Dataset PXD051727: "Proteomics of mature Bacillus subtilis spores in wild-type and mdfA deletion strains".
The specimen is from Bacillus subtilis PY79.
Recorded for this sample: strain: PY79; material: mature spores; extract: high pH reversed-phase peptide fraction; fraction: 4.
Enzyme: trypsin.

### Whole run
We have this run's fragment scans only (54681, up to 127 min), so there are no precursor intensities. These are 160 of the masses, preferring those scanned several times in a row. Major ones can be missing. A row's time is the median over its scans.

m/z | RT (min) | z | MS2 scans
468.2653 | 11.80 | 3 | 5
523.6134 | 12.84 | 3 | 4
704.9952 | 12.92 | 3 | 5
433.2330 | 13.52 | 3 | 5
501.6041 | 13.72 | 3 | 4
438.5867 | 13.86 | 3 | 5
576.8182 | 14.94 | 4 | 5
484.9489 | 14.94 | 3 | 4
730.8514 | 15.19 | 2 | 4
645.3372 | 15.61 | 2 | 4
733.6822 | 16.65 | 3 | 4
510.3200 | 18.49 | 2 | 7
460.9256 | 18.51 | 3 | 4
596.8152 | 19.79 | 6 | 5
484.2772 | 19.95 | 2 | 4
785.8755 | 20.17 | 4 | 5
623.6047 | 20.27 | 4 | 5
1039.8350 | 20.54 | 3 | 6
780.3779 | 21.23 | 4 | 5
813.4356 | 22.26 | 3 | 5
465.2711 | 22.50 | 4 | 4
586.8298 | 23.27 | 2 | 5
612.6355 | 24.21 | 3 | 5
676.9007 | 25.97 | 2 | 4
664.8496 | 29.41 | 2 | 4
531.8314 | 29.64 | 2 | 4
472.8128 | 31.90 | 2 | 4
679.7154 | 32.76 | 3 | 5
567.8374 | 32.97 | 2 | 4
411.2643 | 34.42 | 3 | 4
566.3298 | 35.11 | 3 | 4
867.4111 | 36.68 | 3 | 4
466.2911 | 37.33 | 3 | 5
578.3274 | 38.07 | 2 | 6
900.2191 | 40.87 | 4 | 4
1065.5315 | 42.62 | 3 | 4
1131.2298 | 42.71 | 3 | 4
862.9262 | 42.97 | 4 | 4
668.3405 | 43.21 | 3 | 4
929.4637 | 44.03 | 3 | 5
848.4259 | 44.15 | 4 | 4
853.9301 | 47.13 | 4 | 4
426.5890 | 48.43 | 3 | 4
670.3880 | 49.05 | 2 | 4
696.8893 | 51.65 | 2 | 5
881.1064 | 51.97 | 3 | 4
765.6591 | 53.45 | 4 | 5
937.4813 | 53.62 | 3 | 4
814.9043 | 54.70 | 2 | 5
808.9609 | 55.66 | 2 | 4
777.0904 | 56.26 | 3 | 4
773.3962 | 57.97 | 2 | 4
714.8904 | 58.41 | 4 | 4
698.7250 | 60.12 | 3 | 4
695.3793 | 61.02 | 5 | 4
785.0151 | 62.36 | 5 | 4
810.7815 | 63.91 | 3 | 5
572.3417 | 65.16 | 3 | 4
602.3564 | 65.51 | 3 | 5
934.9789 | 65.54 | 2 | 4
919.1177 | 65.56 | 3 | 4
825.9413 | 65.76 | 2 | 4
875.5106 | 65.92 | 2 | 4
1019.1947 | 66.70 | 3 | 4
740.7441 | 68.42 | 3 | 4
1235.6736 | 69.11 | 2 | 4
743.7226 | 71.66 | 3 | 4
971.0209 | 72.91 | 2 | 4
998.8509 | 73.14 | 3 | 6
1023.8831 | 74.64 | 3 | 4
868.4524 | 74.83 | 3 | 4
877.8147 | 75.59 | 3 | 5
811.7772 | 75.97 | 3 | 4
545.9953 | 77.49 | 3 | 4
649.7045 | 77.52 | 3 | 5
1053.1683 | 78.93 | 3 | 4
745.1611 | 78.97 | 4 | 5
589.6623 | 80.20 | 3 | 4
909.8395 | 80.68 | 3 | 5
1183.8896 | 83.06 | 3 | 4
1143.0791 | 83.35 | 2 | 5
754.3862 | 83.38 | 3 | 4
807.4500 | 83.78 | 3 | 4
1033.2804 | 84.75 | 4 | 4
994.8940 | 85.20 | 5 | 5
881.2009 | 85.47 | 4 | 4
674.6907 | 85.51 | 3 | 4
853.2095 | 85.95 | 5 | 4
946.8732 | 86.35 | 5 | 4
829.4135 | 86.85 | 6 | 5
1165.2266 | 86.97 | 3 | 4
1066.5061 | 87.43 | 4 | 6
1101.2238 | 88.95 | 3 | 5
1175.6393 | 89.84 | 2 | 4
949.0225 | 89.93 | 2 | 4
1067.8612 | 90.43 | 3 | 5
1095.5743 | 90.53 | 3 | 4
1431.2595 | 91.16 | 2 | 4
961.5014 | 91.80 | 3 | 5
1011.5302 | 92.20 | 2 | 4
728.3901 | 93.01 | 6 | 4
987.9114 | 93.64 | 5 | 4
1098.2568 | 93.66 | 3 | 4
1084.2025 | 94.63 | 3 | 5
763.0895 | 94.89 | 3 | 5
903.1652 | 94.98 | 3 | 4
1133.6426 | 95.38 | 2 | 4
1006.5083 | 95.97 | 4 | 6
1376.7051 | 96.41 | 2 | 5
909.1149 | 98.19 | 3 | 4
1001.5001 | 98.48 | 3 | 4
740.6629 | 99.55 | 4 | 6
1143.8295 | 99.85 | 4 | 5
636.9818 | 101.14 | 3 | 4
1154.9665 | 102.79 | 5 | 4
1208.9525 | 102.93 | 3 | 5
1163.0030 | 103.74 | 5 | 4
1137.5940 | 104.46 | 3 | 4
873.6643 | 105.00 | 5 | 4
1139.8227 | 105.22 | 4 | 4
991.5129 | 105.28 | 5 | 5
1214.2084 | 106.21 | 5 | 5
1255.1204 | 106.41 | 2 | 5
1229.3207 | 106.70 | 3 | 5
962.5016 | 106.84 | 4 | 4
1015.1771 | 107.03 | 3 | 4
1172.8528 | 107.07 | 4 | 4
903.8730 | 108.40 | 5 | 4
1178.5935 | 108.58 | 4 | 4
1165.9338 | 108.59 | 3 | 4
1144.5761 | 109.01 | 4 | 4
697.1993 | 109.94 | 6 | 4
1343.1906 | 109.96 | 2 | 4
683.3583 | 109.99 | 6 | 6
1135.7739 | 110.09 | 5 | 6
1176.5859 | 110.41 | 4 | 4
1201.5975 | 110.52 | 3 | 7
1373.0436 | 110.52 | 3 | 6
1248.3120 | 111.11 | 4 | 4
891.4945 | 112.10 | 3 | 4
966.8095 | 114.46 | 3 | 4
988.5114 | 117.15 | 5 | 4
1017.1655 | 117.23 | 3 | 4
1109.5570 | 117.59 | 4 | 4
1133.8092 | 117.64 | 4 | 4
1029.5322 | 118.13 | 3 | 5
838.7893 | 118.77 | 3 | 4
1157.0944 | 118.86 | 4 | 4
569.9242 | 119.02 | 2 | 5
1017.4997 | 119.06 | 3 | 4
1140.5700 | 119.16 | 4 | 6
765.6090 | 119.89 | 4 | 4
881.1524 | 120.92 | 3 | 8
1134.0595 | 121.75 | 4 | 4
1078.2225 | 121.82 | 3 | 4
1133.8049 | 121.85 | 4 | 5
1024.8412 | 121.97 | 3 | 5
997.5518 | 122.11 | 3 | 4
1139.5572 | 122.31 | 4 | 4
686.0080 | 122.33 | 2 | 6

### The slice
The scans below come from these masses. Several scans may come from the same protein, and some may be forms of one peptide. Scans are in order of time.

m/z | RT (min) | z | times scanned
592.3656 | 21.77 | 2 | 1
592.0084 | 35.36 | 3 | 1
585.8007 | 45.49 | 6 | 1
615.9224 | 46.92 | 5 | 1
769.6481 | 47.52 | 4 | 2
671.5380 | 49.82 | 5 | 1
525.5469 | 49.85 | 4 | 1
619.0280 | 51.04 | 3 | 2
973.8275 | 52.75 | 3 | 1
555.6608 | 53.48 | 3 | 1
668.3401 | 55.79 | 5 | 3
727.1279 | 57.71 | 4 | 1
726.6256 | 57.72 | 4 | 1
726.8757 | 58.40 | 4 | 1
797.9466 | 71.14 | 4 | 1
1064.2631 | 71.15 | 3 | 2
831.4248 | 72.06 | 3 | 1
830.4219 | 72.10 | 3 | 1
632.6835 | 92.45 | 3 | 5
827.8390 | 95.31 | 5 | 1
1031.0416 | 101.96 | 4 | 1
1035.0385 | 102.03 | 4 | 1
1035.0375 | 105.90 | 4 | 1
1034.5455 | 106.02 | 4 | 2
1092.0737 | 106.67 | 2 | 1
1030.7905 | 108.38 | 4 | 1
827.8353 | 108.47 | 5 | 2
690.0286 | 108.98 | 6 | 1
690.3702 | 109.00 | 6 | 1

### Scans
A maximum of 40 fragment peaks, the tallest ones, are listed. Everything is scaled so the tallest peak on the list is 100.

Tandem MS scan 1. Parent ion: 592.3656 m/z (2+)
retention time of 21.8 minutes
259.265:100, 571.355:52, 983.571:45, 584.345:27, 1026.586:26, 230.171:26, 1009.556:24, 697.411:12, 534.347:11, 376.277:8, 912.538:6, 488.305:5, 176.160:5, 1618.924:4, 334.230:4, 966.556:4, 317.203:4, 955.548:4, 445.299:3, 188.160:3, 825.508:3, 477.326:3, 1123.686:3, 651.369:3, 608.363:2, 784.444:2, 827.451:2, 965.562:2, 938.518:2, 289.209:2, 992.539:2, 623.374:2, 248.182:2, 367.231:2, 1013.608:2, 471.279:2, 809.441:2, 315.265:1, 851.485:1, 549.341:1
Best hit: (tmt)-HLEAGAK(tmt) (confidence 0.55) or (tmt)-HIEAGAK(tmt) (confidence 0.30)
The I/L forms fit the peaks equally well.
Annotation for the leading candidate: 376.277 (y1+), 367.231 (b1+), 230.171 (whole tag)

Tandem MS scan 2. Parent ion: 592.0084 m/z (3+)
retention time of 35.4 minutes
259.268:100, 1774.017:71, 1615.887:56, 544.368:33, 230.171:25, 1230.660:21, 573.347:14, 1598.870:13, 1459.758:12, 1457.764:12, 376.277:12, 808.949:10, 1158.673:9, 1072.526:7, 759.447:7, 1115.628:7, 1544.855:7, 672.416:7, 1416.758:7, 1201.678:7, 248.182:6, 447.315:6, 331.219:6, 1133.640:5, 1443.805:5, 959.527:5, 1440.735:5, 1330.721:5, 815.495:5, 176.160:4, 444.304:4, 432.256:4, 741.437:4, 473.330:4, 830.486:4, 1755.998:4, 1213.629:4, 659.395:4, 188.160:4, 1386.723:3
Best hit: (tmt)-TIEVSAERDPAK(tmt) (confidence 0.99)
Annotation: 376.277 (y1+), 447.315 (y2+), 544.368 (y3+), 659.395 (y4+), 815.495 (y5+), 1201.678 (y9+), 1330.721 (y10+), 1443.805 (y11+), 331.219 (b1+), 444.304 (b2+), 573.347 (b3+), 672.416 (b4+), 759.447 (b5+), 830.486 (b6+), 959.527 (b7+), 1115.628 (b8+), 1230.660 (b9+), 741.437 (b5-H2O+), 1213.629 (b9-NH3+), 1774.017 (precursor+), 230.171 (whole tag)

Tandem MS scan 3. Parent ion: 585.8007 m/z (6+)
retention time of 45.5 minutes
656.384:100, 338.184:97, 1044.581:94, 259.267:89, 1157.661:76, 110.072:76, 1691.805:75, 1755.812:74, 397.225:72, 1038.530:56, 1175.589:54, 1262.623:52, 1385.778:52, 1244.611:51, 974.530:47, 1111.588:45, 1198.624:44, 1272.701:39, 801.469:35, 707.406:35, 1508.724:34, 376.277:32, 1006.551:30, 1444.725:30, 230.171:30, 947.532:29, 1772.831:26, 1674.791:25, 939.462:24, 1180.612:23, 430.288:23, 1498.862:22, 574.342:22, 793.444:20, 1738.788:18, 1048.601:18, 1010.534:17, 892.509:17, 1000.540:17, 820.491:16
Best hit: (tmt)-RGM(ox)M(ox)TTVHSYTNDQQILDLPHK(tmt)DYR (confidence 0.99)
Annotation: 338.184 (y2+), 947.532 (y5+), 1044.581 (y6+), 1157.661 (y7+), 1272.701 (y8+), 1385.778 (y9+), 1498.862 (y10+), 939.462 (b6+), 1038.530 (b7+), 1175.589 (b8+), 1262.623 (b9+), 1755.812 (b13+), 793.444 (y4-NH3+), 397.225 (y4-NH3++), 974.530 (b7-CH4SO+), 1111.588 (b8-CH4SO+), 1198.624 (b9-CH4SO+), 1244.611 (b9-H2O+), 1508.724 (b11-H2O+), 1691.805 (b13-CH4SO+), 1738.788 (b13-NH3+), 1010.534 (a7+), 707.406 (int PHK(tmt)D), 110.072 (immonium H), 230.171 (whole tag)

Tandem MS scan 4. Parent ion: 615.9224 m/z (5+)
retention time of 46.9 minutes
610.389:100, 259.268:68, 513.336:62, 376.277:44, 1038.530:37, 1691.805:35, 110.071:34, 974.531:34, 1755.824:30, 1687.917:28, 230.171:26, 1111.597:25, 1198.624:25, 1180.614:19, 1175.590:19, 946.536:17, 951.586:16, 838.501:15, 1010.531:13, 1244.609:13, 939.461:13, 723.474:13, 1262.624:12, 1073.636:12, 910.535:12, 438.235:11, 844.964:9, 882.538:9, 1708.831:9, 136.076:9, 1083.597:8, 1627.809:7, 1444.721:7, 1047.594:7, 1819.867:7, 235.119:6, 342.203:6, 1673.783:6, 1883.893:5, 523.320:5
Relative to scan 3, the neutral mass is about 434.18 Da lighter. Recurring here: scan 3's b6+, b7+, b8+ and b9+. Moved by the same mass: scan 3's y5+ to 513.336 (y2+ here), y6+ to 610.389 (y3+ here), y7+ to 723.474 (y4+ here), y8+ to 838.501 (y5+ here), y9+ to 951.586 (y6+ here).
Best hit: (tmt)-RGM(ox)M(ox)TTVHSYTNDQQILDLPHK(tmt) (confidence 0.99)
Annotation: 376.277 (y1+), 513.336 (y2+), 610.389 (y3+), 723.474 (y4+), 838.501 (y5+), 951.586 (y6+), 939.461 (b6+), 1038.530 (b7+), 1175.590 (b8+), 1262.624 (b9+), 1010.531 (y15-H2O++), 974.531 (b7-CH4SO+), 1111.597 (b8-CH4SO+), 1198.624 (b9-CH4SO+), 1244.609 (b9-H2O+), 1691.805 (b13-CH4SO+), 1819.867 (b14-CH4SO+), 235.119 (int PH), 342.203 (int ILD), 110.071 (immonium H), 136.076 (immonium Y), 230.171 (whole tag)

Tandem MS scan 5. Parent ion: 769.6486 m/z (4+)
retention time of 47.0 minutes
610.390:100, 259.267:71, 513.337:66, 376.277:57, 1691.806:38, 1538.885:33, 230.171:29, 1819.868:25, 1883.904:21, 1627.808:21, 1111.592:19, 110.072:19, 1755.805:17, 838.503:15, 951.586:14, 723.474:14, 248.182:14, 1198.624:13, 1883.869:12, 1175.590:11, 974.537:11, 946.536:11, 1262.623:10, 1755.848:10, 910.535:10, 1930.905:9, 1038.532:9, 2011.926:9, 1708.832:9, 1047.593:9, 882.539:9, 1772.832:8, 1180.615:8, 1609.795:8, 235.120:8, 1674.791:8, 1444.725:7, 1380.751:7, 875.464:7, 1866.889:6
Same neutral mass as scan 4, in a different charge state and at about the same time. The peaks in common include scan 4's b8+, b9+, y1+, y2+, y3+, y4+, y5+ and y6+.
Best hit: (tmt)-RGM(ox)M(ox)TTVHSYTNDQQILDLPHK(tmt) (confidence 0.99)
Annotation: 376.277 (y1+), 513.337 (y2+), 610.390 (y3+), 723.474 (y4+), 838.503 (y5+), 951.586 (y6+), 1038.532 (b7+), 1175.590 (b8+), 1262.623 (b9+), 1755.805 (b13+), 1883.869 (b14+), 2011.926 (b15+), 875.464 (b6-CH4SO+), 974.537 (b7-CH4SO+), 1111.592 (b8-CH4SO+), 1198.624 (b9-CH4SO+), 1691.806 (b13-CH4SO+), 1819.868 (b14-CH4SO+), 235.120 (int PH), 110.072 (immonium H), 230.171 (whole tag)

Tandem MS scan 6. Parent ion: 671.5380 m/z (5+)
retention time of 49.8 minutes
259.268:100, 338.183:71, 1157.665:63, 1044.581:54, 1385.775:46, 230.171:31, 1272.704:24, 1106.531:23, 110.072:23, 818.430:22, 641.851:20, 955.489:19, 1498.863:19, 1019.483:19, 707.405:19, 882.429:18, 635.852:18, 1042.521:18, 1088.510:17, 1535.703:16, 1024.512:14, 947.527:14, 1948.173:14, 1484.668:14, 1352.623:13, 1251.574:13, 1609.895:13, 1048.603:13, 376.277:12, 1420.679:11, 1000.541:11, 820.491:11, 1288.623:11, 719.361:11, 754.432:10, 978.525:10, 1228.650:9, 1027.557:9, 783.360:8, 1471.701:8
Relative to scan 3, the neutral mass is about 156.11 Da lighter. Shared peaks include scan 3's y2+, y5+, y6+, y7+, y8+, y9+ and y10+. Shifted by that mass: scan 3's b6+ to 783.360 (b5+ here), b7+ to 882.429 (b6+ here), b8+ to 1019.483 (b7+ here).
Best hit: (tmt)-GM(ox)M(ox)TTVHSYTNDQQILDLPHK(tmt)DYR (confidence 0.99)
Annotation: 338.183 (y2+), 947.527 (y5+), 1044.581 (y6+), 1157.665 (y7+), 1272.704 (y8+), 1385.775 (y9+), 1498.863 (y10+), 783.360 (b5+), 882.429 (b6+), 1019.483 (b7+), 1484.668 (b11+), 1027.557 (y6-NH3+), 1609.895 (y11-NH3+), 719.361 (b5-CH4SO+), 818.430 (b6-CH4SO+), 955.489 (b7-CH4SO+), 1042.521 (b8-CH4SO+), 1088.510 (b8-H2O+), 1251.574 (b9-H2O+), 1352.623 (b10-H2O+), 1420.679 (b11-CH4SO+), 1535.703 (b12-CH4SO+), 707.405 (int PHK(tmt)D), 110.072 (immonium H), 230.171 (whole tag)

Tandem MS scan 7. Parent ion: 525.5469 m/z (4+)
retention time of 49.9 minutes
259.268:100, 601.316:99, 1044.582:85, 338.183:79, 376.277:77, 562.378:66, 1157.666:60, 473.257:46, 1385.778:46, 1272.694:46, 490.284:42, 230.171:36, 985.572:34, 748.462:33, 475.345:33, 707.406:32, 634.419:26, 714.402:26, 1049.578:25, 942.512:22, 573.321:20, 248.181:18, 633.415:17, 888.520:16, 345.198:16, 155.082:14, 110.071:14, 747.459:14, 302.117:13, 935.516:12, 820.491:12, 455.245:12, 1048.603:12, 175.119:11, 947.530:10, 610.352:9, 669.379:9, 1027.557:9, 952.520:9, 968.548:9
Compared with scan 6, the neutral mass is about 1254.50 Da lighter. The peaks in common include that scan's y2+, y5+, y6+, y7+, y8+ and y9+.
Best hit: (tmt)-DQQILDLPHK(tmt)DYR (confidence 0.99)
Annotation: 175.119 (y1+), 338.183 (y2+), 947.530 (y5+), 1044.582 (y6+), 1157.666 (y7+), 1272.694 (y8+), 1385.778 (y9+), 345.198 (b1+), 473.257 (b2+), 601.316 (b3+), 714.402 (b4+), 942.512 (b6+), 1027.557 (y6-NH3+), 455.245 (b2-H2O+), 573.321 (a3+), 610.352 (int HK(tmt)D), 707.406 (int PHK(tmt)D), 110.071 (immonium H), 230.171 (whole tag)

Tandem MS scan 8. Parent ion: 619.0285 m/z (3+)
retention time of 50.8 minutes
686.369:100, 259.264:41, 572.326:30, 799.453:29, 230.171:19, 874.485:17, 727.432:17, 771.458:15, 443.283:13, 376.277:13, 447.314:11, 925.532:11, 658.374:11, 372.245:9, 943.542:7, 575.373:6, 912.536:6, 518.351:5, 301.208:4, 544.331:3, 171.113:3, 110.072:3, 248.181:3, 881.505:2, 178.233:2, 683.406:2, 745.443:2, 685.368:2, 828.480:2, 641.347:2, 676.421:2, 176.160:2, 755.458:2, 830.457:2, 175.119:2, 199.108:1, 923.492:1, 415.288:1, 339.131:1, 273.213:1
Best hit: (tmt)-AAAENIIPTS(-h2o)TGAAK(tmt) (confidence 0.55) or (tmt)-AAAENIIPT(-h2o)STGAAK(tmt) (confidence 0.25) or (tmt)-AAAENIIPTST(-h2o)GAAK(tmt) (confidence 0.05)
The doubt is over which residue is modified.
Annotation for the leading candidate: 376.277 (y1+), 447.314 (y2+), 518.351 (y3+), 575.373 (y4+), 676.421 (y5+), 745.443 (y6+), 943.542 (y8+), 301.208 (b1+), 372.245 (b2+), 443.283 (b3+), 572.326 (b4+), 686.369 (b5+), 799.453 (b6+), 912.536 (b7+), 727.432 (y6-H2O+), 828.480 (y7-H2O+), 925.532 (y8-H2O+), 273.213 (a1+), 415.288 (a3+), 544.331 (a4+), 658.374 (a5+), 771.458 (a6+), 171.113 (int PT-CO), 199.108 (int PT), 230.171 (whole tag)

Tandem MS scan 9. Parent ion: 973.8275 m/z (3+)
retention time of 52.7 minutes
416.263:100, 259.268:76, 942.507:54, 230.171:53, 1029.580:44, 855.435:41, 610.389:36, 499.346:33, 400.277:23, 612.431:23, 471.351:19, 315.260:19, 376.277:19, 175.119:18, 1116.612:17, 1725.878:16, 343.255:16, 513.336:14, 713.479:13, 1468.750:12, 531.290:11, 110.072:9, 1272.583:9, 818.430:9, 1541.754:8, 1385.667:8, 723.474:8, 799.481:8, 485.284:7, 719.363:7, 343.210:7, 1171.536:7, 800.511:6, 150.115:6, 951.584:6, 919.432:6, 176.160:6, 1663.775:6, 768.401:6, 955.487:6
Relative to scan 5, this peptide measures about 156.10 Da lighter. Recurring here: that scan's y1+, y2+, y3+, y4+ and y6+.
Best hit: (tmt)-GM(ox)M(ox)TTVHSYTNDQQILDLPHK(tmt) (confidence 0.90)
Annotation: 376.277 (y1+), 513.336 (y2+), 610.389 (y3+), 723.474 (y4+), 951.584 (y6+), 719.363 (b5-CH4SO+), 818.430 (b6-CH4SO+), 955.487 (b7-CH4SO+), 110.072 (immonium H), 230.171 (whole tag)

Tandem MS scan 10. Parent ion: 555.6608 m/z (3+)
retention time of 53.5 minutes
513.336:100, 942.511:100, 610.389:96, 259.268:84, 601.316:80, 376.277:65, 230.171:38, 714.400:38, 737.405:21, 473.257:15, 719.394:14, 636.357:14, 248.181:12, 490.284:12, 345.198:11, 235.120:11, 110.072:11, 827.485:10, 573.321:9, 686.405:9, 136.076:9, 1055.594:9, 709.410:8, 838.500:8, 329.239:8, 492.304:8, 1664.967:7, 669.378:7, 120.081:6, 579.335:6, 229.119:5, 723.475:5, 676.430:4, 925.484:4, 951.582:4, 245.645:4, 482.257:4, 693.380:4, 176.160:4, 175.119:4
Compared with scan 7, this peptide measures about 434.20 Da lighter. Recurring here: scan 7's b1+, b2+, b3+, b4+ and b6+. Shifted by that mass: scan 7's y5+ to 513.336 (y2+ here), y6+ to 610.389 (y3+ here), y7+ to 723.475 (y4+ here), y8+ to 838.500 (y5+ here), y9+ to 951.582 (y6+ here).
Best hit: (tmt)-DQQILDLPHK(tmt) (confidence 0.99)
Annotation: 376.277 (y1+), 513.336 (y2+), 610.389 (y3+), 723.475 (y4+), 838.500 (y5+), 951.582 (y6+), 345.198 (b1+), 473.257 (b2+), 601.316 (b3+), 714.400 (b4+), 827.485 (b5+), 942.511 (b6+), 1055.594 (b7+), 925.484 (b6-NH3+), 636.357 (b9-H2O++), 573.321 (a3+), 686.405 (a4+), 229.119 (int LD), 235.120 (int PH), 110.072 (immonium H), 230.171 (whole tag)

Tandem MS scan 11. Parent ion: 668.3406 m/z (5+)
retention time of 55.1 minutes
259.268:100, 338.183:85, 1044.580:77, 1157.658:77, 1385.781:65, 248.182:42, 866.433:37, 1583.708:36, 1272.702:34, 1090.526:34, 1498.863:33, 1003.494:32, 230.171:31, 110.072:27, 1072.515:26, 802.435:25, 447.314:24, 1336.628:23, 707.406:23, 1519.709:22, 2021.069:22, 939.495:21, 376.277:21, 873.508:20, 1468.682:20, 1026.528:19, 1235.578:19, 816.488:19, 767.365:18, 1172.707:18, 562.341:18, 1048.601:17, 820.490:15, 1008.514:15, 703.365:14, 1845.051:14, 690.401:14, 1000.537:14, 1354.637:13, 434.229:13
Compared with scan 6, this peptide measures about 15.99 Da lighter. Recurring here: scan 6's y2+, y6+, y7+, y8+, y9+ and y10+. Moved by the same mass: scan 6's b5+ to 767.365, b6+ to 866.433, b7+ to 1003.494, b11+ to 1468.682.
Best hit: (tmt)-GM(ox)MTTVHSYTNDQQILDLPHK(tmt)DYR (confidence 0.95)
Annotation: 338.183 (y2+), 1044.580 (y6+), 1157.658 (y7+), 1272.702 (y8+), 1385.781 (y9+), 1498.863 (y10+), 434.229 (b2+), 767.365 (b5+), 866.433 (b6+), 1003.494 (b7+), 1090.526 (b8+), 1354.637 (b10+), 1468.682 (b11+), 1583.708 (b12+), 703.365 (b5-CH4SO+), 802.435 (b6-CH4SO+), 939.495 (b7-CH4SO+), 1026.528 (b8-CH4SO+), 1072.515 (b8-H2O+), 1235.578 (b9-H2O+), 1336.628 (b10-H2O+), 1519.709 (b12-CH4SO+), 707.406 (int PHK(tmt)D), 110.072 (immonium H), 230.171 (whole tag)

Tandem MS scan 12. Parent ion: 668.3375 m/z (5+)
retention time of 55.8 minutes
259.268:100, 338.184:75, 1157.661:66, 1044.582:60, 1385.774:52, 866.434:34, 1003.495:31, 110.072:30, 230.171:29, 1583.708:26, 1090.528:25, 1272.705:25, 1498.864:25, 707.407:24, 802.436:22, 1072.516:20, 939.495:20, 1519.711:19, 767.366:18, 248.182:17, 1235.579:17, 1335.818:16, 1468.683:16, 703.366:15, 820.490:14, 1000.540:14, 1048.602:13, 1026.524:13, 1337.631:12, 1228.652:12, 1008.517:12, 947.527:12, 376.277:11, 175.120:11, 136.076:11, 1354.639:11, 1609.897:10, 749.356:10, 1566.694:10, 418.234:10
The same precursor as scan 11. A modification may sit on another residue here, which would move the fragments between the two sites. Recurring here: that scan's b11+, b12+, y2+, y6+, y7+, y8+, y9+ and y10+.
Best hit: (tmt)-GMM(ox)TTVHSYTNDQQILDLPHK(tmt)DYR (confidence 0.95)
Annotation: 175.120 (y1+), 338.184 (y2+), 947.527 (y5+), 1044.582 (y6+), 1157.661 (y7+), 1272.705 (y8+), 1385.774 (y9+), 1498.864 (y10+), 418.234 (b2+), 767.366 (b5+), 866.434 (b6+), 1003.495 (b7+), 1090.528 (b8+), 1354.639 (b10+), 1468.683 (b11+), 1583.708 (b12+), 1609.897 (y11-NH3+), 703.366 (b5-CH4SO+), 749.356 (b5-H2O+), 802.436 (b6-CH4SO+), 939.495 (b7-CH4SO+), 1026.524 (b8-CH4SO+), 1072.516 (b8-H2O+), 1235.579 (b9-H2O+), 1519.711 (b12-CH4SO+), 1566.694 (b12-NH3+), 707.407 (int PHK(tmt)D), 110.072 (immonium H), 136.076 (immonium Y), 230.171 (whole tag)

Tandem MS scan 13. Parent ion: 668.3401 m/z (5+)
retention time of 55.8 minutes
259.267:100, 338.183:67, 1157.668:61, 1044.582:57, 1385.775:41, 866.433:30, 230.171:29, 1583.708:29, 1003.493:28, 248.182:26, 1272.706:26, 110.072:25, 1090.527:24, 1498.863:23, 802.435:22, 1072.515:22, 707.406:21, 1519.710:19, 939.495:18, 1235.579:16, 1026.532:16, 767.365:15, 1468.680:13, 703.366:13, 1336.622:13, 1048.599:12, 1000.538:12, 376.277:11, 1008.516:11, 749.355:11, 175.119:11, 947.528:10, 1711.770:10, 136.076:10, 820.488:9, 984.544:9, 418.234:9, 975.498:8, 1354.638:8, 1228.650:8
Same precursor as scan 11. A modification may sit on another residue here, which would move the fragments between the two sites. The peaks in common include that scan's b10+, b11+, b12+, y2+, y6+, y7+, y9+ and y10+.
Best hit: (tmt)-GMM(ox)TTVHSYTNDQQILDLPHK(tmt)DYR (confidence 0.95)
Annotation: 175.119 (y1+), 338.183 (y2+), 947.528 (y5+), 1044.582 (y6+), 1157.668 (y7+), 1385.775 (y9+), 1498.863 (y10+), 418.234 (b2+), 767.365 (b5+), 866.433 (b6+), 1003.493 (b7+), 1090.527 (b8+), 1354.638 (b10+), 1468.680 (b11+), 1583.708 (b12+), 1711.770 (b13+), 703.366 (b5-CH4SO+), 749.355 (b5-H2O+), 802.435 (b6-CH4SO+), 939.495 (b7-CH4SO+), 1026.532 (b8-CH4SO+), 1072.515 (b8-H2O+), 1235.579 (b9-H2O+), 1336.622 (b10-H2O+), 1519.710 (b12-CH4SO+), 975.498 (a7+), 707.406 (int PHK(tmt)D), 110.072 (immonium H), 136.076 (immonium Y), 230.171 (whole tag)

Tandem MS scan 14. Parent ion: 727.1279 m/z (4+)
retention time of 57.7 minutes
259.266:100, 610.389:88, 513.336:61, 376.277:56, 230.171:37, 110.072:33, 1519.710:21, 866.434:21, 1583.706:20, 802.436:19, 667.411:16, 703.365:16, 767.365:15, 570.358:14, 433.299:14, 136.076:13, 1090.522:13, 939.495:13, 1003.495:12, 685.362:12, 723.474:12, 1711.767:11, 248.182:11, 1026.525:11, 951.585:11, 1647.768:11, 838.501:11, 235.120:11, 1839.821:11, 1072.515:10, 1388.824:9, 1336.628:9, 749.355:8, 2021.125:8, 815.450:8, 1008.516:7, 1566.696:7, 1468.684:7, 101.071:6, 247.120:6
Best hit: (tmt)-GMM(ox)TTVHSYTNDQQILDLPHK(tmt) as its M+2 isotope (confidence 0.50) or (tmt)-GM(ox)MTTVHSYTNDQQILDLPHK(tmt) as its M+2 isotope (confidence 0.45)
The doubt is over which residue is modified.
Annotation for the leading candidate: 376.277 (y1+), 513.336 (y2+), 610.389 (y3+), 723.474 (y4+), 838.501 (y5+), 951.585 (y6+), 767.365 (b5+), 866.434 (b6+), 1003.495 (b7+), 1090.522 (b8+), 1468.684 (b11+), 1583.706 (b12+), 1711.767 (b13+), 1839.821 (b14+), 703.365 (b5-CH4SO+), 749.355 (b5-H2O+), 802.436 (b6-CH4SO+), 939.495 (b7-CH4SO+), 1026.525 (b8-CH4SO+), 1072.515 (b8-H2O+), 1336.628 (b10-H2O+), 1519.710 (b12-CH4SO+), 1647.768 (b13-CH4SO+), 235.120 (int PH), 101.071 (immonium Q), 110.072 (immonium H), 136.076 (immonium Y), 230.171 (whole tag)

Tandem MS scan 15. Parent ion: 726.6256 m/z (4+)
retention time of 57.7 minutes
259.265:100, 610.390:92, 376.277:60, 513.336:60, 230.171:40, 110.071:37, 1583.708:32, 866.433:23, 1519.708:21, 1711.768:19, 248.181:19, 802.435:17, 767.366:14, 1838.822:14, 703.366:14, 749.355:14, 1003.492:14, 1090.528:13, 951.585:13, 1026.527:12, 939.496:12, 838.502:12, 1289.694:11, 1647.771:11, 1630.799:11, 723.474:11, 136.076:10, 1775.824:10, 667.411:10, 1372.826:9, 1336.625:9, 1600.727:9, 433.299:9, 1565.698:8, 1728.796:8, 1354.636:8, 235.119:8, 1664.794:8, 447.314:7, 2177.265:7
Relative to scan 9, this peptide measures about 15.99 Da lighter. Recurring here: scan 9's y1+, y2+, y3+, y4+ and y6+.
Best hit: (tmt)-GMM(ox)TTVHSYTNDQQILDLPHK(tmt) (confidence 0.50) or (tmt)-GM(ox)MTTVHSYTNDQQILDLPHK(tmt) (confidence 0.45)
The doubt is over which residue is modified.
Annotation for the leading candidate: 376.277 (y1+), 513.336 (y2+), 610.390 (y3+), 723.474 (y4+), 838.502 (y5+), 951.585 (y6+), 767.366 (b5+), 866.433 (b6+), 1003.492 (b7+), 1090.528 (b8+), 1354.636 (b10+), 1583.708 (b12+), 1711.768 (b13+), 703.366 (b5-CH4SO+), 749.355 (b5-H2O+), 802.435 (b6-CH4SO+), 939.496 (b7-CH4SO+), 1026.527 (b8-CH4SO+), 1336.625 (b10-H2O+), 1519.708 (b12-CH4SO+), 1565.698 (b12-H2O+), 1647.771 (b13-CH4SO+), 1775.824 (b14-CH4SO+), 235.119 (int PH), 110.071 (immonium H), 136.076 (immonium Y), 230.171 (whole tag)

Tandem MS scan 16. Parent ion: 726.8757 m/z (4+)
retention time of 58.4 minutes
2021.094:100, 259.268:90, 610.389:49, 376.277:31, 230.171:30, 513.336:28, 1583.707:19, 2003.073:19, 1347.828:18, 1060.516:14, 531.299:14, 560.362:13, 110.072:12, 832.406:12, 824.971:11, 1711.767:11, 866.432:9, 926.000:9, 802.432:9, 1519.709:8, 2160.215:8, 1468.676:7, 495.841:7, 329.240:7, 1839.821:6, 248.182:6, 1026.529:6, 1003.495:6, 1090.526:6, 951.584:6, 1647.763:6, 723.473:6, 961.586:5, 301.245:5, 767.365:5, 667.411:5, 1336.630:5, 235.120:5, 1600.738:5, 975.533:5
Best hit: (tmt)-GMM(ox)TTVHSYTNDQQILDLPHK(tmt) as its M+1 isotope (confidence 0.50) or (tmt)-GM(ox)MTTVHSYTNDQQILDLPHK(tmt) as its M+1 isotope (confidence 0.45)
The doubt is over which residue is modified.
Annotation for the leading candidate: 376.277 (y1+), 513.336 (y2+), 610.389 (y3+), 723.473 (y4+), 951.584 (y6+), 767.365 (b5+), 866.432 (b6+), 1003.495 (b7+), 1090.526 (b8+), 1468.676 (b11+), 1583.707 (b12+), 1711.767 (b13+), 1839.821 (b14+), 802.432 (b6-CH4SO+), 1026.529 (b8-CH4SO+), 1336.630 (b10-H2O+), 1519.709 (b12-CH4SO+), 1647.763 (b13-CH4SO+), 110.072 (immonium H), 230.171 (whole tag)

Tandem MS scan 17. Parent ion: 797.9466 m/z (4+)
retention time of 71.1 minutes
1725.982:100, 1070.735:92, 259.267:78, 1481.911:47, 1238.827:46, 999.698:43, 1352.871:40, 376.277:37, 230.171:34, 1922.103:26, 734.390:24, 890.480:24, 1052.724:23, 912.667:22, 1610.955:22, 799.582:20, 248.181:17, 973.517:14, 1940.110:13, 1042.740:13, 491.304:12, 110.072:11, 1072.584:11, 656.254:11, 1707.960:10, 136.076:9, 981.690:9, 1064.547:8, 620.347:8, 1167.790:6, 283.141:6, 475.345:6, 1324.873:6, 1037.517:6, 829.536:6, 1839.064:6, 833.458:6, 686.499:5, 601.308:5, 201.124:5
Best hit: (tmt)-K(tmt)VIISAPANEEDITIVM(ox)GVNEDK(tmt) (confidence 0.99)
Annotation: 376.277 (y1+), 491.304 (y2+), 620.347 (y3+), 734.390 (y4+), 833.458 (y5+), 890.480 (y6+), 1037.517 (y7+), 686.499 (b2+), 799.582 (b3+), 912.667 (b4+), 999.698 (b5+), 1070.735 (b6+), 1167.790 (b7+), 1238.827 (b8+), 1352.871 (b9+), 1481.911 (b10+), 1610.955 (b11+), 1725.982 (b12+), 1839.064 (b13+), 1940.110 (b14+), 973.517 (y7-CH4SO+), 1072.584 (y8-CH4SO+), 981.690 (b5-H2O+), 1052.724 (b6-H2O+), 1707.960 (b12-H2O+), 1922.103 (b14-H2O+), 1042.740 (a6+), 1324.873 (a9+), 201.124 (int IS), 283.141 (int PAN), 656.254 (int PANEED), 230.171 (whole tag)

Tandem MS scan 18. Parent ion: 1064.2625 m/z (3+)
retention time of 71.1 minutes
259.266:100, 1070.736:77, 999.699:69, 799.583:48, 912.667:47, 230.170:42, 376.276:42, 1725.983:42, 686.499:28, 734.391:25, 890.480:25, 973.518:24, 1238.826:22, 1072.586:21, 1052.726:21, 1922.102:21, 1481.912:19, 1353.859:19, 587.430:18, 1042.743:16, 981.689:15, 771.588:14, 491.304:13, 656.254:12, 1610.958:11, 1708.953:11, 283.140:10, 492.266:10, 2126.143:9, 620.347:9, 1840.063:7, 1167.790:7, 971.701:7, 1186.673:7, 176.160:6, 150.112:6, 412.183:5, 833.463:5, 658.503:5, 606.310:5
Best hit: (tmt)-K(tmt)VIISAPANEEDITIVM(ox)GVNEDK(tmt) as its M+2 isotope (confidence 0.99)
Annotation: 376.276 (y1+), 491.304 (y2+), 620.347 (y3+), 734.391 (y4+), 833.463 (y5+), 890.480 (y6+), 587.430 (b1+), 686.499 (b2+), 799.583 (b3+), 912.667 (b4+), 999.699 (b5+), 1070.736 (b6+), 1167.790 (b7+), 1238.826 (b8+), 1481.912 (b10+), 1610.958 (b11+), 1725.983 (b12+), 973.518 (y7-CH4SO+), 1072.586 (y8-CH4SO+), 981.689 (b5-H2O+), 1052.726 (b6-H2O+), 1708.953 (b12-NH3+), 1922.102 (b14-H2O+), 658.503 (a2+), 771.588 (a3+), 971.701 (a5+), 1042.743 (a6+), 283.140 (int PAN), 412.183 (int PANE), 656.254 (int PANEED), 230.170 (whole tag)

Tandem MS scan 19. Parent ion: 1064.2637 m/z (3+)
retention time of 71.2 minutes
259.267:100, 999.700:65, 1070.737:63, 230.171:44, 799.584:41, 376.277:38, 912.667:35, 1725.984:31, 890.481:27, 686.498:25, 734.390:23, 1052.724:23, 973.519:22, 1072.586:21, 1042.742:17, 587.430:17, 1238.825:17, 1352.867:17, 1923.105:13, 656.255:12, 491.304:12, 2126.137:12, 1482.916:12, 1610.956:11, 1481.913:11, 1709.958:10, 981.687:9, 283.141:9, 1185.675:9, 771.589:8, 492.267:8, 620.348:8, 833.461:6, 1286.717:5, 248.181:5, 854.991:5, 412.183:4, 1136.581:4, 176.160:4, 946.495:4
Best hit: (tmt)-K(tmt)VIISAPANEEDITIVM(ox)GVNEDK(tmt) as its M+2 isotope (confidence 0.99)
Annotation: 376.277 (y1+), 491.304 (y2+), 620.348 (y3+), 734.390 (y4+), 833.461 (y5+), 890.481 (y6+), 1136.581 (y8+), 587.430 (b1+), 686.498 (b2+), 799.584 (b3+), 912.667 (b4+), 999.700 (b5+), 1070.737 (b6+), 1238.825 (b8+), 1352.867 (b9+), 1481.913 (b10+), 1610.956 (b11+), 1725.984 (b12+), 973.519 (y7-CH4SO+), 1072.586 (y8-CH4SO+), 1185.675 (y9-CH4SO+), 1286.717 (y10-CH4SO+), 981.687 (b5-H2O+), 1052.724 (b6-H2O+), 1923.105 (b14-NH3+), 771.589 (a3+), 1042.742 (a6+), 283.141 (int PAN), 412.183 (int PANE), 656.255 (int PANEED), 230.171 (whole tag), 1482.916 (b10+ isotope)

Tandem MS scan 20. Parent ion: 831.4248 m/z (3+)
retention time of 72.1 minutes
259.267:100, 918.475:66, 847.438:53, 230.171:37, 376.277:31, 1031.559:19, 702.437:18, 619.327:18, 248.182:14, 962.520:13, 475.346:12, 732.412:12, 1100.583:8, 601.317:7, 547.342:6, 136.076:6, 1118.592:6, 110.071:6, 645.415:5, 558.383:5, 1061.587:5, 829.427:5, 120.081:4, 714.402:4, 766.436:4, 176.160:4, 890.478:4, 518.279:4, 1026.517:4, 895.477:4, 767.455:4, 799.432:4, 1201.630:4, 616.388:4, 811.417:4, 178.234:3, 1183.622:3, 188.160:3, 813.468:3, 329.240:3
Best hit: (tmt)-NSSTIDALSTMVM(ox)EGSMIK(tmt) as its M+3 isotope (confidence 0.50) or (tmt)-NSSTIDALSTMVMEGSM(ox)IK(tmt) as its M+3 isotope (confidence 0.25) or (tmt)-NSSTIDALSTM(ox)VMEGSMIK(tmt) as its M+3 isotope (confidence 0.15)
The doubt is over which residue is modified.
Annotation for the leading candidate: 376.277 (y1+), 518.279 (b3+), 619.327 (b4+), 732.412 (b5+), 847.438 (b6+), 918.475 (b7+), 1031.559 (b8+), 1118.592 (b9+), 601.317 (b4-H2O+), 714.402 (b5-H2O+), 829.427 (b6-H2O+), 1100.583 (b9-H2O+), 1201.630 (b10-H2O+), 890.478 (a7+), 230.171 (whole tag)

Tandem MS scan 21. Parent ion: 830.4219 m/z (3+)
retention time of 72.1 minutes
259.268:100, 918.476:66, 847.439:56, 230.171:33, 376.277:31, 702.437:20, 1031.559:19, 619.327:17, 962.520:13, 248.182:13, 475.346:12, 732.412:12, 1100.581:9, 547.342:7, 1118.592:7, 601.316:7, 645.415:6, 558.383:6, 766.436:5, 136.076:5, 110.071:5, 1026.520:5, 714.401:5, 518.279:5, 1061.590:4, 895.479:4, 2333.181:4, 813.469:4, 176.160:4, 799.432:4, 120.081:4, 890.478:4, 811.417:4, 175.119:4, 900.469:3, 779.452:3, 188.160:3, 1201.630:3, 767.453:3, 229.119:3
Best hit: (tmt)-NSSTIDALSTMVM(ox)EGSMIK(tmt) (confidence 0.45) or (tmt)-NSSTIDALSTMVMEGSM(ox)IK(tmt) (confidence 0.25) or (tmt)-NSSTIDALSTM(ox)VMEGSMIK(tmt) (confidence 0.15)
The doubt is over which residue is modified.
Annotation for the leading candidate: 376.277 (y1+), 518.279 (b3+), 619.327 (b4+), 732.412 (b5+), 847.439 (b6+), 918.476 (b7+), 1031.559 (b8+), 1118.592 (b9+), 601.316 (b4-H2O+), 714.401 (b5-H2O+), 900.469 (b7-H2O+), 1100.581 (b9-H2O+), 1201.630 (b10-H2O+), 890.478 (a7+), 229.119 (int ID), 230.171 (whole tag)

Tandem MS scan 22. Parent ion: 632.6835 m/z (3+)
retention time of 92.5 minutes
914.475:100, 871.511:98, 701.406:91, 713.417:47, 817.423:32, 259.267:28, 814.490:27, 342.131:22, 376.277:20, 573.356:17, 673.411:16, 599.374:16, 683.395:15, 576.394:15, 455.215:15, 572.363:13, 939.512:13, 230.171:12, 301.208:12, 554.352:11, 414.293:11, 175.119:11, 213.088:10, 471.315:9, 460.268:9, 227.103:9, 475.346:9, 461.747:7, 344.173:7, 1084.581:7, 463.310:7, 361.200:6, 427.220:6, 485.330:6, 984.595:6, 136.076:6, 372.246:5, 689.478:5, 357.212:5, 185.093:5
Best hit: (tmt)-AALNNPEVEVVAVNDL (confidence 0.85)
Annotation: 301.208 (b1+), 372.246 (b2+), 485.330 (b3+), 599.374 (b4+), 713.417 (b5+), 939.512 (b7+), 230.171 (whole tag)

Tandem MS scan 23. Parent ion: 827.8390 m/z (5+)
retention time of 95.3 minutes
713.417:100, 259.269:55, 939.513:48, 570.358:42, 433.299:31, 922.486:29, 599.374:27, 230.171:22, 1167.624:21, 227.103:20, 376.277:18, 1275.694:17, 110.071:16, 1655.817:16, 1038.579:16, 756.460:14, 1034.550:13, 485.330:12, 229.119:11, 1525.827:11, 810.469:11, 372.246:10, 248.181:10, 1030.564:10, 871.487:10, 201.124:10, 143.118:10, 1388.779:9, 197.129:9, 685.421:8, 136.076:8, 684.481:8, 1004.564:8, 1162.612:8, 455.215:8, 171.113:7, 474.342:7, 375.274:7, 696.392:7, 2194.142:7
Against scan 22, this peptide measures about 2239.13 Da heavier. Recurring here: that scan's b2+, b3+, b4+, b5+ and b7+.
Best hit: (tmt)-AALNNPEVEVVAVNDLTDANM(ox)LAHLLQYDSVHGK(tmt) (confidence 0.99)
Annotation: 376.277 (y1+), 433.299 (y2+), 570.358 (y3+), 756.460 (y5+), 871.487 (y6+), 1034.550 (y7+), 1162.612 (y8+), 1275.694 (y9+), 1388.779 (y10+), 1525.827 (y11+), 372.246 (b2+), 485.330 (b3+), 599.374 (b4+), 713.417 (b5+), 810.469 (b6+), 939.513 (b7+), 1038.579 (b8+), 1167.624 (b9+), 2194.142 (y18-CH4SO+), 696.392 (b5-NH3+), 922.486 (b7-NH3+), 685.421 (a5+), 143.118 (int VA-CO), 171.113 (int VA), 201.124 (int EV-CO), 227.103 (int PE), 229.119 (int EV), 455.215 (int PEVE), 110.071 (immonium H), 136.076 (immonium Y), 230.171 (whole tag)

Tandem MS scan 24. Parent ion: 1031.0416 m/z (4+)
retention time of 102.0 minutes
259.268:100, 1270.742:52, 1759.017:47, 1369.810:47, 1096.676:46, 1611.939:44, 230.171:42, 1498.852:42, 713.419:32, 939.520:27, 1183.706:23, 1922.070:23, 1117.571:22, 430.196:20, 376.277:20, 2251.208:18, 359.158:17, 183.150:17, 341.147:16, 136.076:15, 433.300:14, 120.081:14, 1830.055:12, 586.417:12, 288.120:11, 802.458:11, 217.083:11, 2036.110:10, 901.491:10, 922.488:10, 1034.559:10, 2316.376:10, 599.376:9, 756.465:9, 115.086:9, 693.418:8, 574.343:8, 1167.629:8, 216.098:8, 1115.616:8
Best hit: (tmt)-AALNNPEVEVVAVN(deam)DLTDANMLAHLLQYDSVHGK(tmt) as its M+1 isotope (confidence 0.25) or (tmt)-AALNNPEVEVVAVNDLTDAN(deam)MLAHLLQYDSVHGK(tmt) as its M+1 isotope (confidence 0.20) or (tmt)-AALNNPEVEVVAVNDLTDANMLAHLLQYDSVHGK(tmt) as its M+2 isotope (confidence 0.10)
Either deamidation, or the instrument picked a heavier isotope.
Annotation for the leading candidate: 376.277 (y1+), 433.300 (y2+), 756.465 (y5+), 1034.559 (y7+), 599.376 (b4+), 713.419 (b5+), 939.520 (b7+), 1167.629 (b9+), 922.488 (b7-NH3+), 136.076 (immonium Y), 230.171 (whole tag)

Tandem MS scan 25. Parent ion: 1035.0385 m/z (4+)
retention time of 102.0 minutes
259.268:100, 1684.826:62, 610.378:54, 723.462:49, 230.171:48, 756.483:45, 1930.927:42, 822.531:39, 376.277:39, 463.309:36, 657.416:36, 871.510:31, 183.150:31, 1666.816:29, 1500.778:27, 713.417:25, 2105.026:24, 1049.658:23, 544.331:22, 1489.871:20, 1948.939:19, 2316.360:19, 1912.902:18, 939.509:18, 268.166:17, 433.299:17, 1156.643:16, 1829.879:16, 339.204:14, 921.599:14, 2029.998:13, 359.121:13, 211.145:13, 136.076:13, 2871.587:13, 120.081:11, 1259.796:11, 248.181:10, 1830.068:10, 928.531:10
Best hit: (tmt)-AALNNPEVEVVAVNDLTDAN(deam)M(ox)LAHLLQYDSVHGK(tmt) as its M+1 isotope (confidence 0.30) or (tmt)-AALNNPEVEVVAVN(deam)DLTDAN(deam)M(ox)LAHLLQYDSVHGK(tmt) (confidence 0.10) or (tmt)-AALNNPEVEVVAVNDLTDANM(ox)LAHLLQ(deam)YDSVHGK(tmt) as its M+1 isotope (confidence 0.05)
Annotation for the leading candidate: 376.277 (y1+), 433.299 (y2+), 713.417 (b5+), 939.509 (b7+), 136.076 (immonium Y), 230.171 (whole tag)

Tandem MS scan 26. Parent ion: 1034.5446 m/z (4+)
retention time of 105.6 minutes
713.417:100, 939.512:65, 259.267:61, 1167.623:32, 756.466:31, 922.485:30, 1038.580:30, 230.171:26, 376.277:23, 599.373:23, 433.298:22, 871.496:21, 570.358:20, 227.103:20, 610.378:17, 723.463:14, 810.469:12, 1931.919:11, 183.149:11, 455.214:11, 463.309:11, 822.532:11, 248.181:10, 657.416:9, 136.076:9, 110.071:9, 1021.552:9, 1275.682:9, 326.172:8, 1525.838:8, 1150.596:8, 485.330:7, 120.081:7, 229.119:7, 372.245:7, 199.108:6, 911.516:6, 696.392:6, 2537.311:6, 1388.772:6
Same neutral mass as scan 23, at another charge, but 10 min later. Shared peaks include that scan's b8+, b9+, y1+, y2+, y3+, y9+, y10+ and y11+.
Best hit: (tmt)-AALNNPEVEVVAVNDLTDANM(ox)LAHLLQYDSVHGK(tmt) (confidence 0.99)
Annotation: 376.277 (y1+), 433.298 (y2+), 570.358 (y3+), 1275.682 (y9+), 1388.772 (y10+), 1525.838 (y11+), 372.245 (b2+), 485.330 (b3+), 599.373 (b4+), 713.417 (b5+), 810.469 (b6+), 939.512 (b7+), 1038.580 (b8+), 1167.623 (b9+), 696.392 (b5-NH3+), 922.485 (b7-NH3+), 1150.596 (b9-NH3+), 911.516 (a7+), 199.108 (int PE-CO), 227.103 (int PE), 229.119 (int EV), 326.172 (int PEV), 455.214 (int PEVE), 110.071 (immonium H), 136.076 (immonium Y), 230.171 (whole tag)

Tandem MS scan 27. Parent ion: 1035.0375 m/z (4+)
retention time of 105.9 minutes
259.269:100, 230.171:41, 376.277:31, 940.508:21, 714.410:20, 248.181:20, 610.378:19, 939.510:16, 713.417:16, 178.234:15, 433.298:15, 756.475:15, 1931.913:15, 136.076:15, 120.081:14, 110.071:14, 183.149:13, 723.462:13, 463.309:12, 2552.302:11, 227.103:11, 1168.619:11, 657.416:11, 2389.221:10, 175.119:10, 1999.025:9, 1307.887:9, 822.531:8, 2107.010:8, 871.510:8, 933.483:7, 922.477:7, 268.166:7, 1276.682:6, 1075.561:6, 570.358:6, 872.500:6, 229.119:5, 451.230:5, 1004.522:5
Best hit: (tmt)-AALN(deam)NPEVEVVAVNDLTDANM(ox)LAHLLQ(deam)YDSVHGK(tmt) (confidence 0.20) or (tmt)-AALNN(deam)PEVEVVAVNDLTDANM(ox)LAHLLQ(deam)YDSVHGK(tmt) (confidence 0.20)
The doubt is over which residue is modified.
Annotation for the leading candidate: 376.277 (y1+), 433.298 (y2+), 570.358 (y3+), 756.475 (y5+), 1276.682 (y9+), 714.410 (b5+), 940.508 (b7+), 1168.619 (b9+), 922.477 (b7-H2O+), 110.071 (immonium H), 136.076 (immonium Y), 230.171 (whole tag)

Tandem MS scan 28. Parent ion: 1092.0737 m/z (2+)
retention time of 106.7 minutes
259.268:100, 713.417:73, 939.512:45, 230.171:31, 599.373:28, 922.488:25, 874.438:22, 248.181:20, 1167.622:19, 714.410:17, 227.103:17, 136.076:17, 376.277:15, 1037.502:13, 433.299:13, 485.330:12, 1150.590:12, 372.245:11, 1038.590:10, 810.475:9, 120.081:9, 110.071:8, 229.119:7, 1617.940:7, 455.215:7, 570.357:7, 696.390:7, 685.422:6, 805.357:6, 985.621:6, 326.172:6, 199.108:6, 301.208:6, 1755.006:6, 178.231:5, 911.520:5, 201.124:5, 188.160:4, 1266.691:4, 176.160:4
Relative to scan 22, this peptide measures about 287.10 Da heavier. Shared peaks include that scan's b1+, b2+, b3+, b4+, b5+ and b7+.
Best hit: (tmt)-AALNNPEVEVVAVNDLTDA (confidence 0.99)
Annotation: 301.208 (b1+), 372.245 (b2+), 485.330 (b3+), 599.373 (b4+), 713.417 (b5+), 810.475 (b6+), 939.512 (b7+), 1038.590 (b8+), 1167.622 (b9+), 1266.691 (b10+), 696.390 (b5-NH3+), 922.488 (b7-NH3+), 1150.590 (b9-NH3+), 685.422 (a5+), 911.520 (a7+), 199.108 (int PE-CO), 201.124 (int EV-CO), 227.103 (int PE), 229.119 (int EV), 326.172 (int PEV), 455.215 (int PEVE), 230.171 (whole tag)

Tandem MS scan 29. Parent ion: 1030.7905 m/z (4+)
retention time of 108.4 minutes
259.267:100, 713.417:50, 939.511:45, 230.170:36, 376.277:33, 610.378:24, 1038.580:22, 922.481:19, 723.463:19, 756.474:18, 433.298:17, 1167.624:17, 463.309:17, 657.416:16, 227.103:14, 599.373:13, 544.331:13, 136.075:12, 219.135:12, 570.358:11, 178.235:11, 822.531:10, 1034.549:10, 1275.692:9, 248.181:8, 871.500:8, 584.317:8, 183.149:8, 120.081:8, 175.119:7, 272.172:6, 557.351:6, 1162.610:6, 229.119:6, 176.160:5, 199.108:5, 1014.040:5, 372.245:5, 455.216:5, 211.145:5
Relative to scan 26, the neutral mass is about 15.02 Da lighter. Recurring here: that scan's b5+, b7+, b8+, b9+, y1+, y2+, y3+ and y9+.
Best hit: (tmt)-AALNNPEVEVVAVNDLTDAN(deam)MLAHLLQYDSVHGK(tmt) (confidence 0.70) or (tmt)-AALNNPEVEVVAVN(deam)DLTDANMLAHLLQYDSVHGK(tmt) (confidence 0.15) or (tmt)-AALNNPEVEVVAVNDLTDANMLAHLLQYDSVHGK(tmt) as its M+1 isotope (confidence 0.05)
Either deamidation, or the instrument picked a heavier isotope.
Annotation for the leading candidate: 376.277 (y1+), 433.298 (y2+), 570.358 (y3+), 1034.549 (y7+), 1162.610 (y8+), 1275.692 (y9+), 1014.040 (y16++), 372.245 (b2+), 599.373 (b4+), 713.417 (b5+), 939.511 (b7+), 1038.580 (b8+), 1167.624 (b9+), 922.481 (b7-NH3+), 199.108 (int PE-CO), 227.103 (int PE), 229.119 (int EV), 455.216 (int PEVE), 136.075 (immonium Y), 230.170 (whole tag)

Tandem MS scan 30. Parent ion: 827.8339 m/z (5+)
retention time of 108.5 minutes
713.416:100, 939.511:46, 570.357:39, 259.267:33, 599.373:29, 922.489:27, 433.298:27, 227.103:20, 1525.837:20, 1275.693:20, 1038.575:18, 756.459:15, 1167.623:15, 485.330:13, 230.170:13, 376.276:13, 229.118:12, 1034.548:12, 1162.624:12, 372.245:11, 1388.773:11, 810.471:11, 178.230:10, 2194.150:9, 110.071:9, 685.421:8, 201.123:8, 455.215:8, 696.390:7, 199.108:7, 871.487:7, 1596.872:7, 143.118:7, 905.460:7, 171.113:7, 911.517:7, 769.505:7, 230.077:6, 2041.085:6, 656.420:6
Same neutral mass as scan 26, in a different charge state, but 3 min later. The peaks in common include scan 26's b8+, b9+, y1+, y2+, y3+, y9+, y10+ and y11+.
Best hit: (tmt)-AALNNPEVEVVAVNDLTDANM(ox)LAHLLQYDSVHGK(tmt) (confidence 0.99)
Annotation: 376.276 (y1+), 433.298 (y2+), 570.357 (y3+), 756.459 (y5+), 871.487 (y6+), 1034.548 (y7+), 1275.693 (y9+), 1388.773 (y10+), 1525.837 (y11+), 1596.872 (y12+), 372.245 (b2+), 485.330 (b3+), 599.373 (b4+), 713.416 (b5+), 810.471 (b6+), 939.511 (b7+), 1038.575 (b8+), 1167.623 (b9+), 2194.150 (y18-CH4SO+), 696.390 (b5-NH3+), 922.489 (b7-NH3+), 685.421 (a5+), 911.517 (a7+), 143.118 (int VA-CO), 171.113 (int VA), 199.108 (int PE-CO), 201.123 (int EV-CO), 227.103 (int PE), 229.118 (int EV), 230.077 (int ND), 455.215 (int PEVE), 110.071 (immonium H), 230.170 (whole tag)

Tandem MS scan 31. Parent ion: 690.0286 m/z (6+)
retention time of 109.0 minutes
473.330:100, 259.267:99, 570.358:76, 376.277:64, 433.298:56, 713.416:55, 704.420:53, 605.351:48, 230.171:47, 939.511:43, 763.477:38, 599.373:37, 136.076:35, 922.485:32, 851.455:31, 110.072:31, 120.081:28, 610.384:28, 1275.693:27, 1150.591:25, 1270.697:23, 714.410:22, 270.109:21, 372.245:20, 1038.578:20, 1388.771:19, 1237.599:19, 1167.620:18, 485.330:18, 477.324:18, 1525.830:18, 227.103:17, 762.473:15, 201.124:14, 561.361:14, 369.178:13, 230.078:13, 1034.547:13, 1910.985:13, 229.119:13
Same neutral mass as scan 30, in a different charge state. Recurring here: scan 30's b9+, y1+, y2+, y3+, y7+, y9+, y10+ and y11+.
Best hit: (tmt)-AALNNPEVEVVAVNDLTDANM(ox)LAHLLQYDSVHGK(tmt) (confidence 0.90)
Annotation: 376.277 (y1+), 433.298 (y2+), 570.358 (y3+), 1034.547 (y7+), 1275.693 (y9+), 1388.771 (y10+), 1525.830 (y11+), 372.245 (b2+), 485.330 (b3+), 599.373 (b4+), 713.416 (b5+), 939.511 (b7+), 1038.578 (b8+), 1167.620 (b9+), 922.485 (b7-NH3+), 1150.591 (b9-NH3+), 201.124 (int EV-CO), 227.103 (int PE), 229.119 (int EV), 230.078 (int ND), 110.072 (immonium H), 136.076 (immonium Y), 230.171 (whole tag)

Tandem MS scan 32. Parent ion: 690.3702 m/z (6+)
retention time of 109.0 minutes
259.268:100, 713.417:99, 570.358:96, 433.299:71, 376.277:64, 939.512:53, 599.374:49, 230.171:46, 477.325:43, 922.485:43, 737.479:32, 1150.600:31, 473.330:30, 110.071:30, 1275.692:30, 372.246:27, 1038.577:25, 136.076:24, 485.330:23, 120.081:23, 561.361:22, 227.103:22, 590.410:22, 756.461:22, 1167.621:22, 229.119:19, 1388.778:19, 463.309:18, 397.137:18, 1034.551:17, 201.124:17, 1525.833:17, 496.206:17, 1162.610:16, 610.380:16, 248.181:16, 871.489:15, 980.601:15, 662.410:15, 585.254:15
Best hit: (tmt)-AALNNPEVEVVAVNDLTDANM(ox)LAHLLQYDSVHGK(tmt) as its M+2 isotope (confidence 0.85) or (tmt)-AALNNPEVEVVAVN(deam)DLTDANM(ox)LAHLLQYDSVHGK(tmt) as its M+1 isotope (confidence 0.05) or (tmt)-AALNNPEVEVVAVNDLTDAN(deam)M(ox)LAHLLQYDSVHGK(tmt) as its M+1 isotope (confidence 0.05)
Either deamidation, or the instrument picked a heavier isotope.
Annotation for the leading candidate: 376.277 (y1+), 433.299 (y2+), 570.358 (y3+), 756.461 (y5+), 871.489 (y6+), 1034.551 (y7+), 1162.610 (y8+), 1275.692 (y9+), 1388.778 (y10+), 1525.833 (y11+), 372.246 (b2+), 485.330 (b3+), 599.374 (b4+), 713.417 (b5+), 939.512 (b7+), 1038.577 (b8+), 1167.621 (b9+), 922.485 (b7-NH3+), 1150.600 (b9-NH3+), 201.124 (int EV-CO), 227.103 (int PE), 229.119 (int EV), 110.071 (immonium H), 136.076 (immonium Y), 230.171 (whole tag)

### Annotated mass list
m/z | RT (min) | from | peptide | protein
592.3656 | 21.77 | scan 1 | (tmt)-HLEAGAK(tmt) (I or L uncertain) | gapA (or a close relative)
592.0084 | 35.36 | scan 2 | (tmt)-TIEVSAERDPAK(tmt) | gapA
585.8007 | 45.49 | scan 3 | (tmt)-RGM(ox)M(ox)TTVHSYTNDQQILDLPHK(tmt)DYR | gapA
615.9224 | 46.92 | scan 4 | (tmt)-RGM(ox)M(ox)TTVHSYTNDQQILDLPHK(tmt) | gapA
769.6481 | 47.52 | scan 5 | (tmt)-RGM(ox)M(ox)TTVHSYTNDQQILDLPHK(tmt) | gapA
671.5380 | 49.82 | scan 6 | (tmt)-GM(ox)M(ox)TTVHSYTNDQQILDLPHK(tmt)DYR | gapA
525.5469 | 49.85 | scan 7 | (tmt)-DQQILDLPHK(tmt)DYR | gapA
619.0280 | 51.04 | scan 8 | (tmt)-AAAENIIPTS(-h2o)TGAAK(tmt) (site uncertain) | gapA
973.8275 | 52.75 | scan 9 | (tmt)-GM(ox)M(ox)TTVHSYTNDQQILDLPHK(tmt) | gapA
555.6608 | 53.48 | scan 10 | (tmt)-DQQILDLPHK(tmt) | gapA
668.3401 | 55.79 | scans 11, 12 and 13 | (tmt)-GMM(ox)TTVHSYTNDQQILDLPHK(tmt)DYR | gapA
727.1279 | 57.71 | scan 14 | (tmt)-GMM(ox)TTVHSYTNDQQILDLPHK(tmt) as its M+2 isotope (site uncertain) | gapA
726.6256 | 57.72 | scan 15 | (tmt)-GMM(ox)TTVHSYTNDQQILDLPHK(tmt) (site uncertain) | gapA
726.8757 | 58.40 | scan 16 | (tmt)-GMM(ox)TTVHSYTNDQQILDLPHK(tmt) as its M+1 isotope (site uncertain) | gapA
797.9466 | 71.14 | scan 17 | (tmt)-K(tmt)VIISAPANEEDITIVM(ox)GVNEDK(tmt) | gapA
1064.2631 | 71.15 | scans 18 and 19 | (tmt)-K(tmt)VIISAPANEEDITIVM(ox)GVNEDK(tmt) as its M+2 isotope | gapA
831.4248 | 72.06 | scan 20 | (tmt)-NSSTIDALSTMVM(ox)EGSMIK(tmt) as its M+3 isotope (site uncertain) | a variant or close relative of gapA
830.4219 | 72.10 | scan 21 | (tmt)-NSSTIDALSTMVM(ox)EGSMIK(tmt) (site uncertain) | a variant or close relative of gapA
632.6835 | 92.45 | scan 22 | (tmt)-AALNNPEVEVVAVNDL | gapA
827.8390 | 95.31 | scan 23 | (tmt)-AALNNPEVEVVAVNDLTDANM(ox)LAHLLQYDSVHGK(tmt) | gapA
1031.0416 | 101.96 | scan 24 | (tmt)-AALNNPEVEVVAVN(deam)DLTDANMLAHLLQYDSVHGK(tmt) as its M+1 isotope (only a guess) | gapA, if the peptide is right
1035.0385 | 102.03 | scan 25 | (tmt)-AALNNPEVEVVAVNDLTDAN(deam)M(ox)LAHLLQYDSVHGK(tmt) as its M+1 isotope (only a guess) | gapA, if the peptide is right
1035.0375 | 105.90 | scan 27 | (tmt)-AALN(deam)NPEVEVVAVNDLTDANM(ox)LAHLLQ(deam)YDSVHGK(tmt) (only a guess) | gapA, if the peptide is right
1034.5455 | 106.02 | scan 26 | (tmt)-AALNNPEVEVVAVNDLTDANM(ox)LAHLLQYDSVHGK(tmt) | gapA
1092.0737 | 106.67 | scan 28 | (tmt)-AALNNPEVEVVAVNDLTDA | gapA
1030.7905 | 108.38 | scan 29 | (tmt)-AALNNPEVEVVAVNDLTDAN(deam)MLAHLLQYDSVHGK(tmt) (uncertain) | gapA
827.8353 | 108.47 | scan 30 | (tmt)-AALNNPEVEVVAVNDLTDANM(ox)LAHLLQYDSVHGK(tmt) | gapA
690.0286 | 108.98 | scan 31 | (tmt)-AALNNPEVEVVAVNDLTDANM(ox)LAHLLQYDSVHGK(tmt) | gapA
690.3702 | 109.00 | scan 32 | (tmt)-AALNNPEVEVVAVNDLTDANM(ox)LAHLLQYDSVHGK(tmt) as its M+2 isotope | gapA

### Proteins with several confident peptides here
- Scans 1, 2, 3, 4, 5, 6, 7, 8, 9, 10, 11, 12, 13, 14, 15, 16, 17, 18, 19, 20, 21, 22, 23, 26, 28, 29, 30, 31 and 32: 14 peptides of Glyceraldehyde-3-phosphate dehydrogenase 1 (gapA, P09124) or of its close relatives. Scans 24, 25 and 27 may belong here too.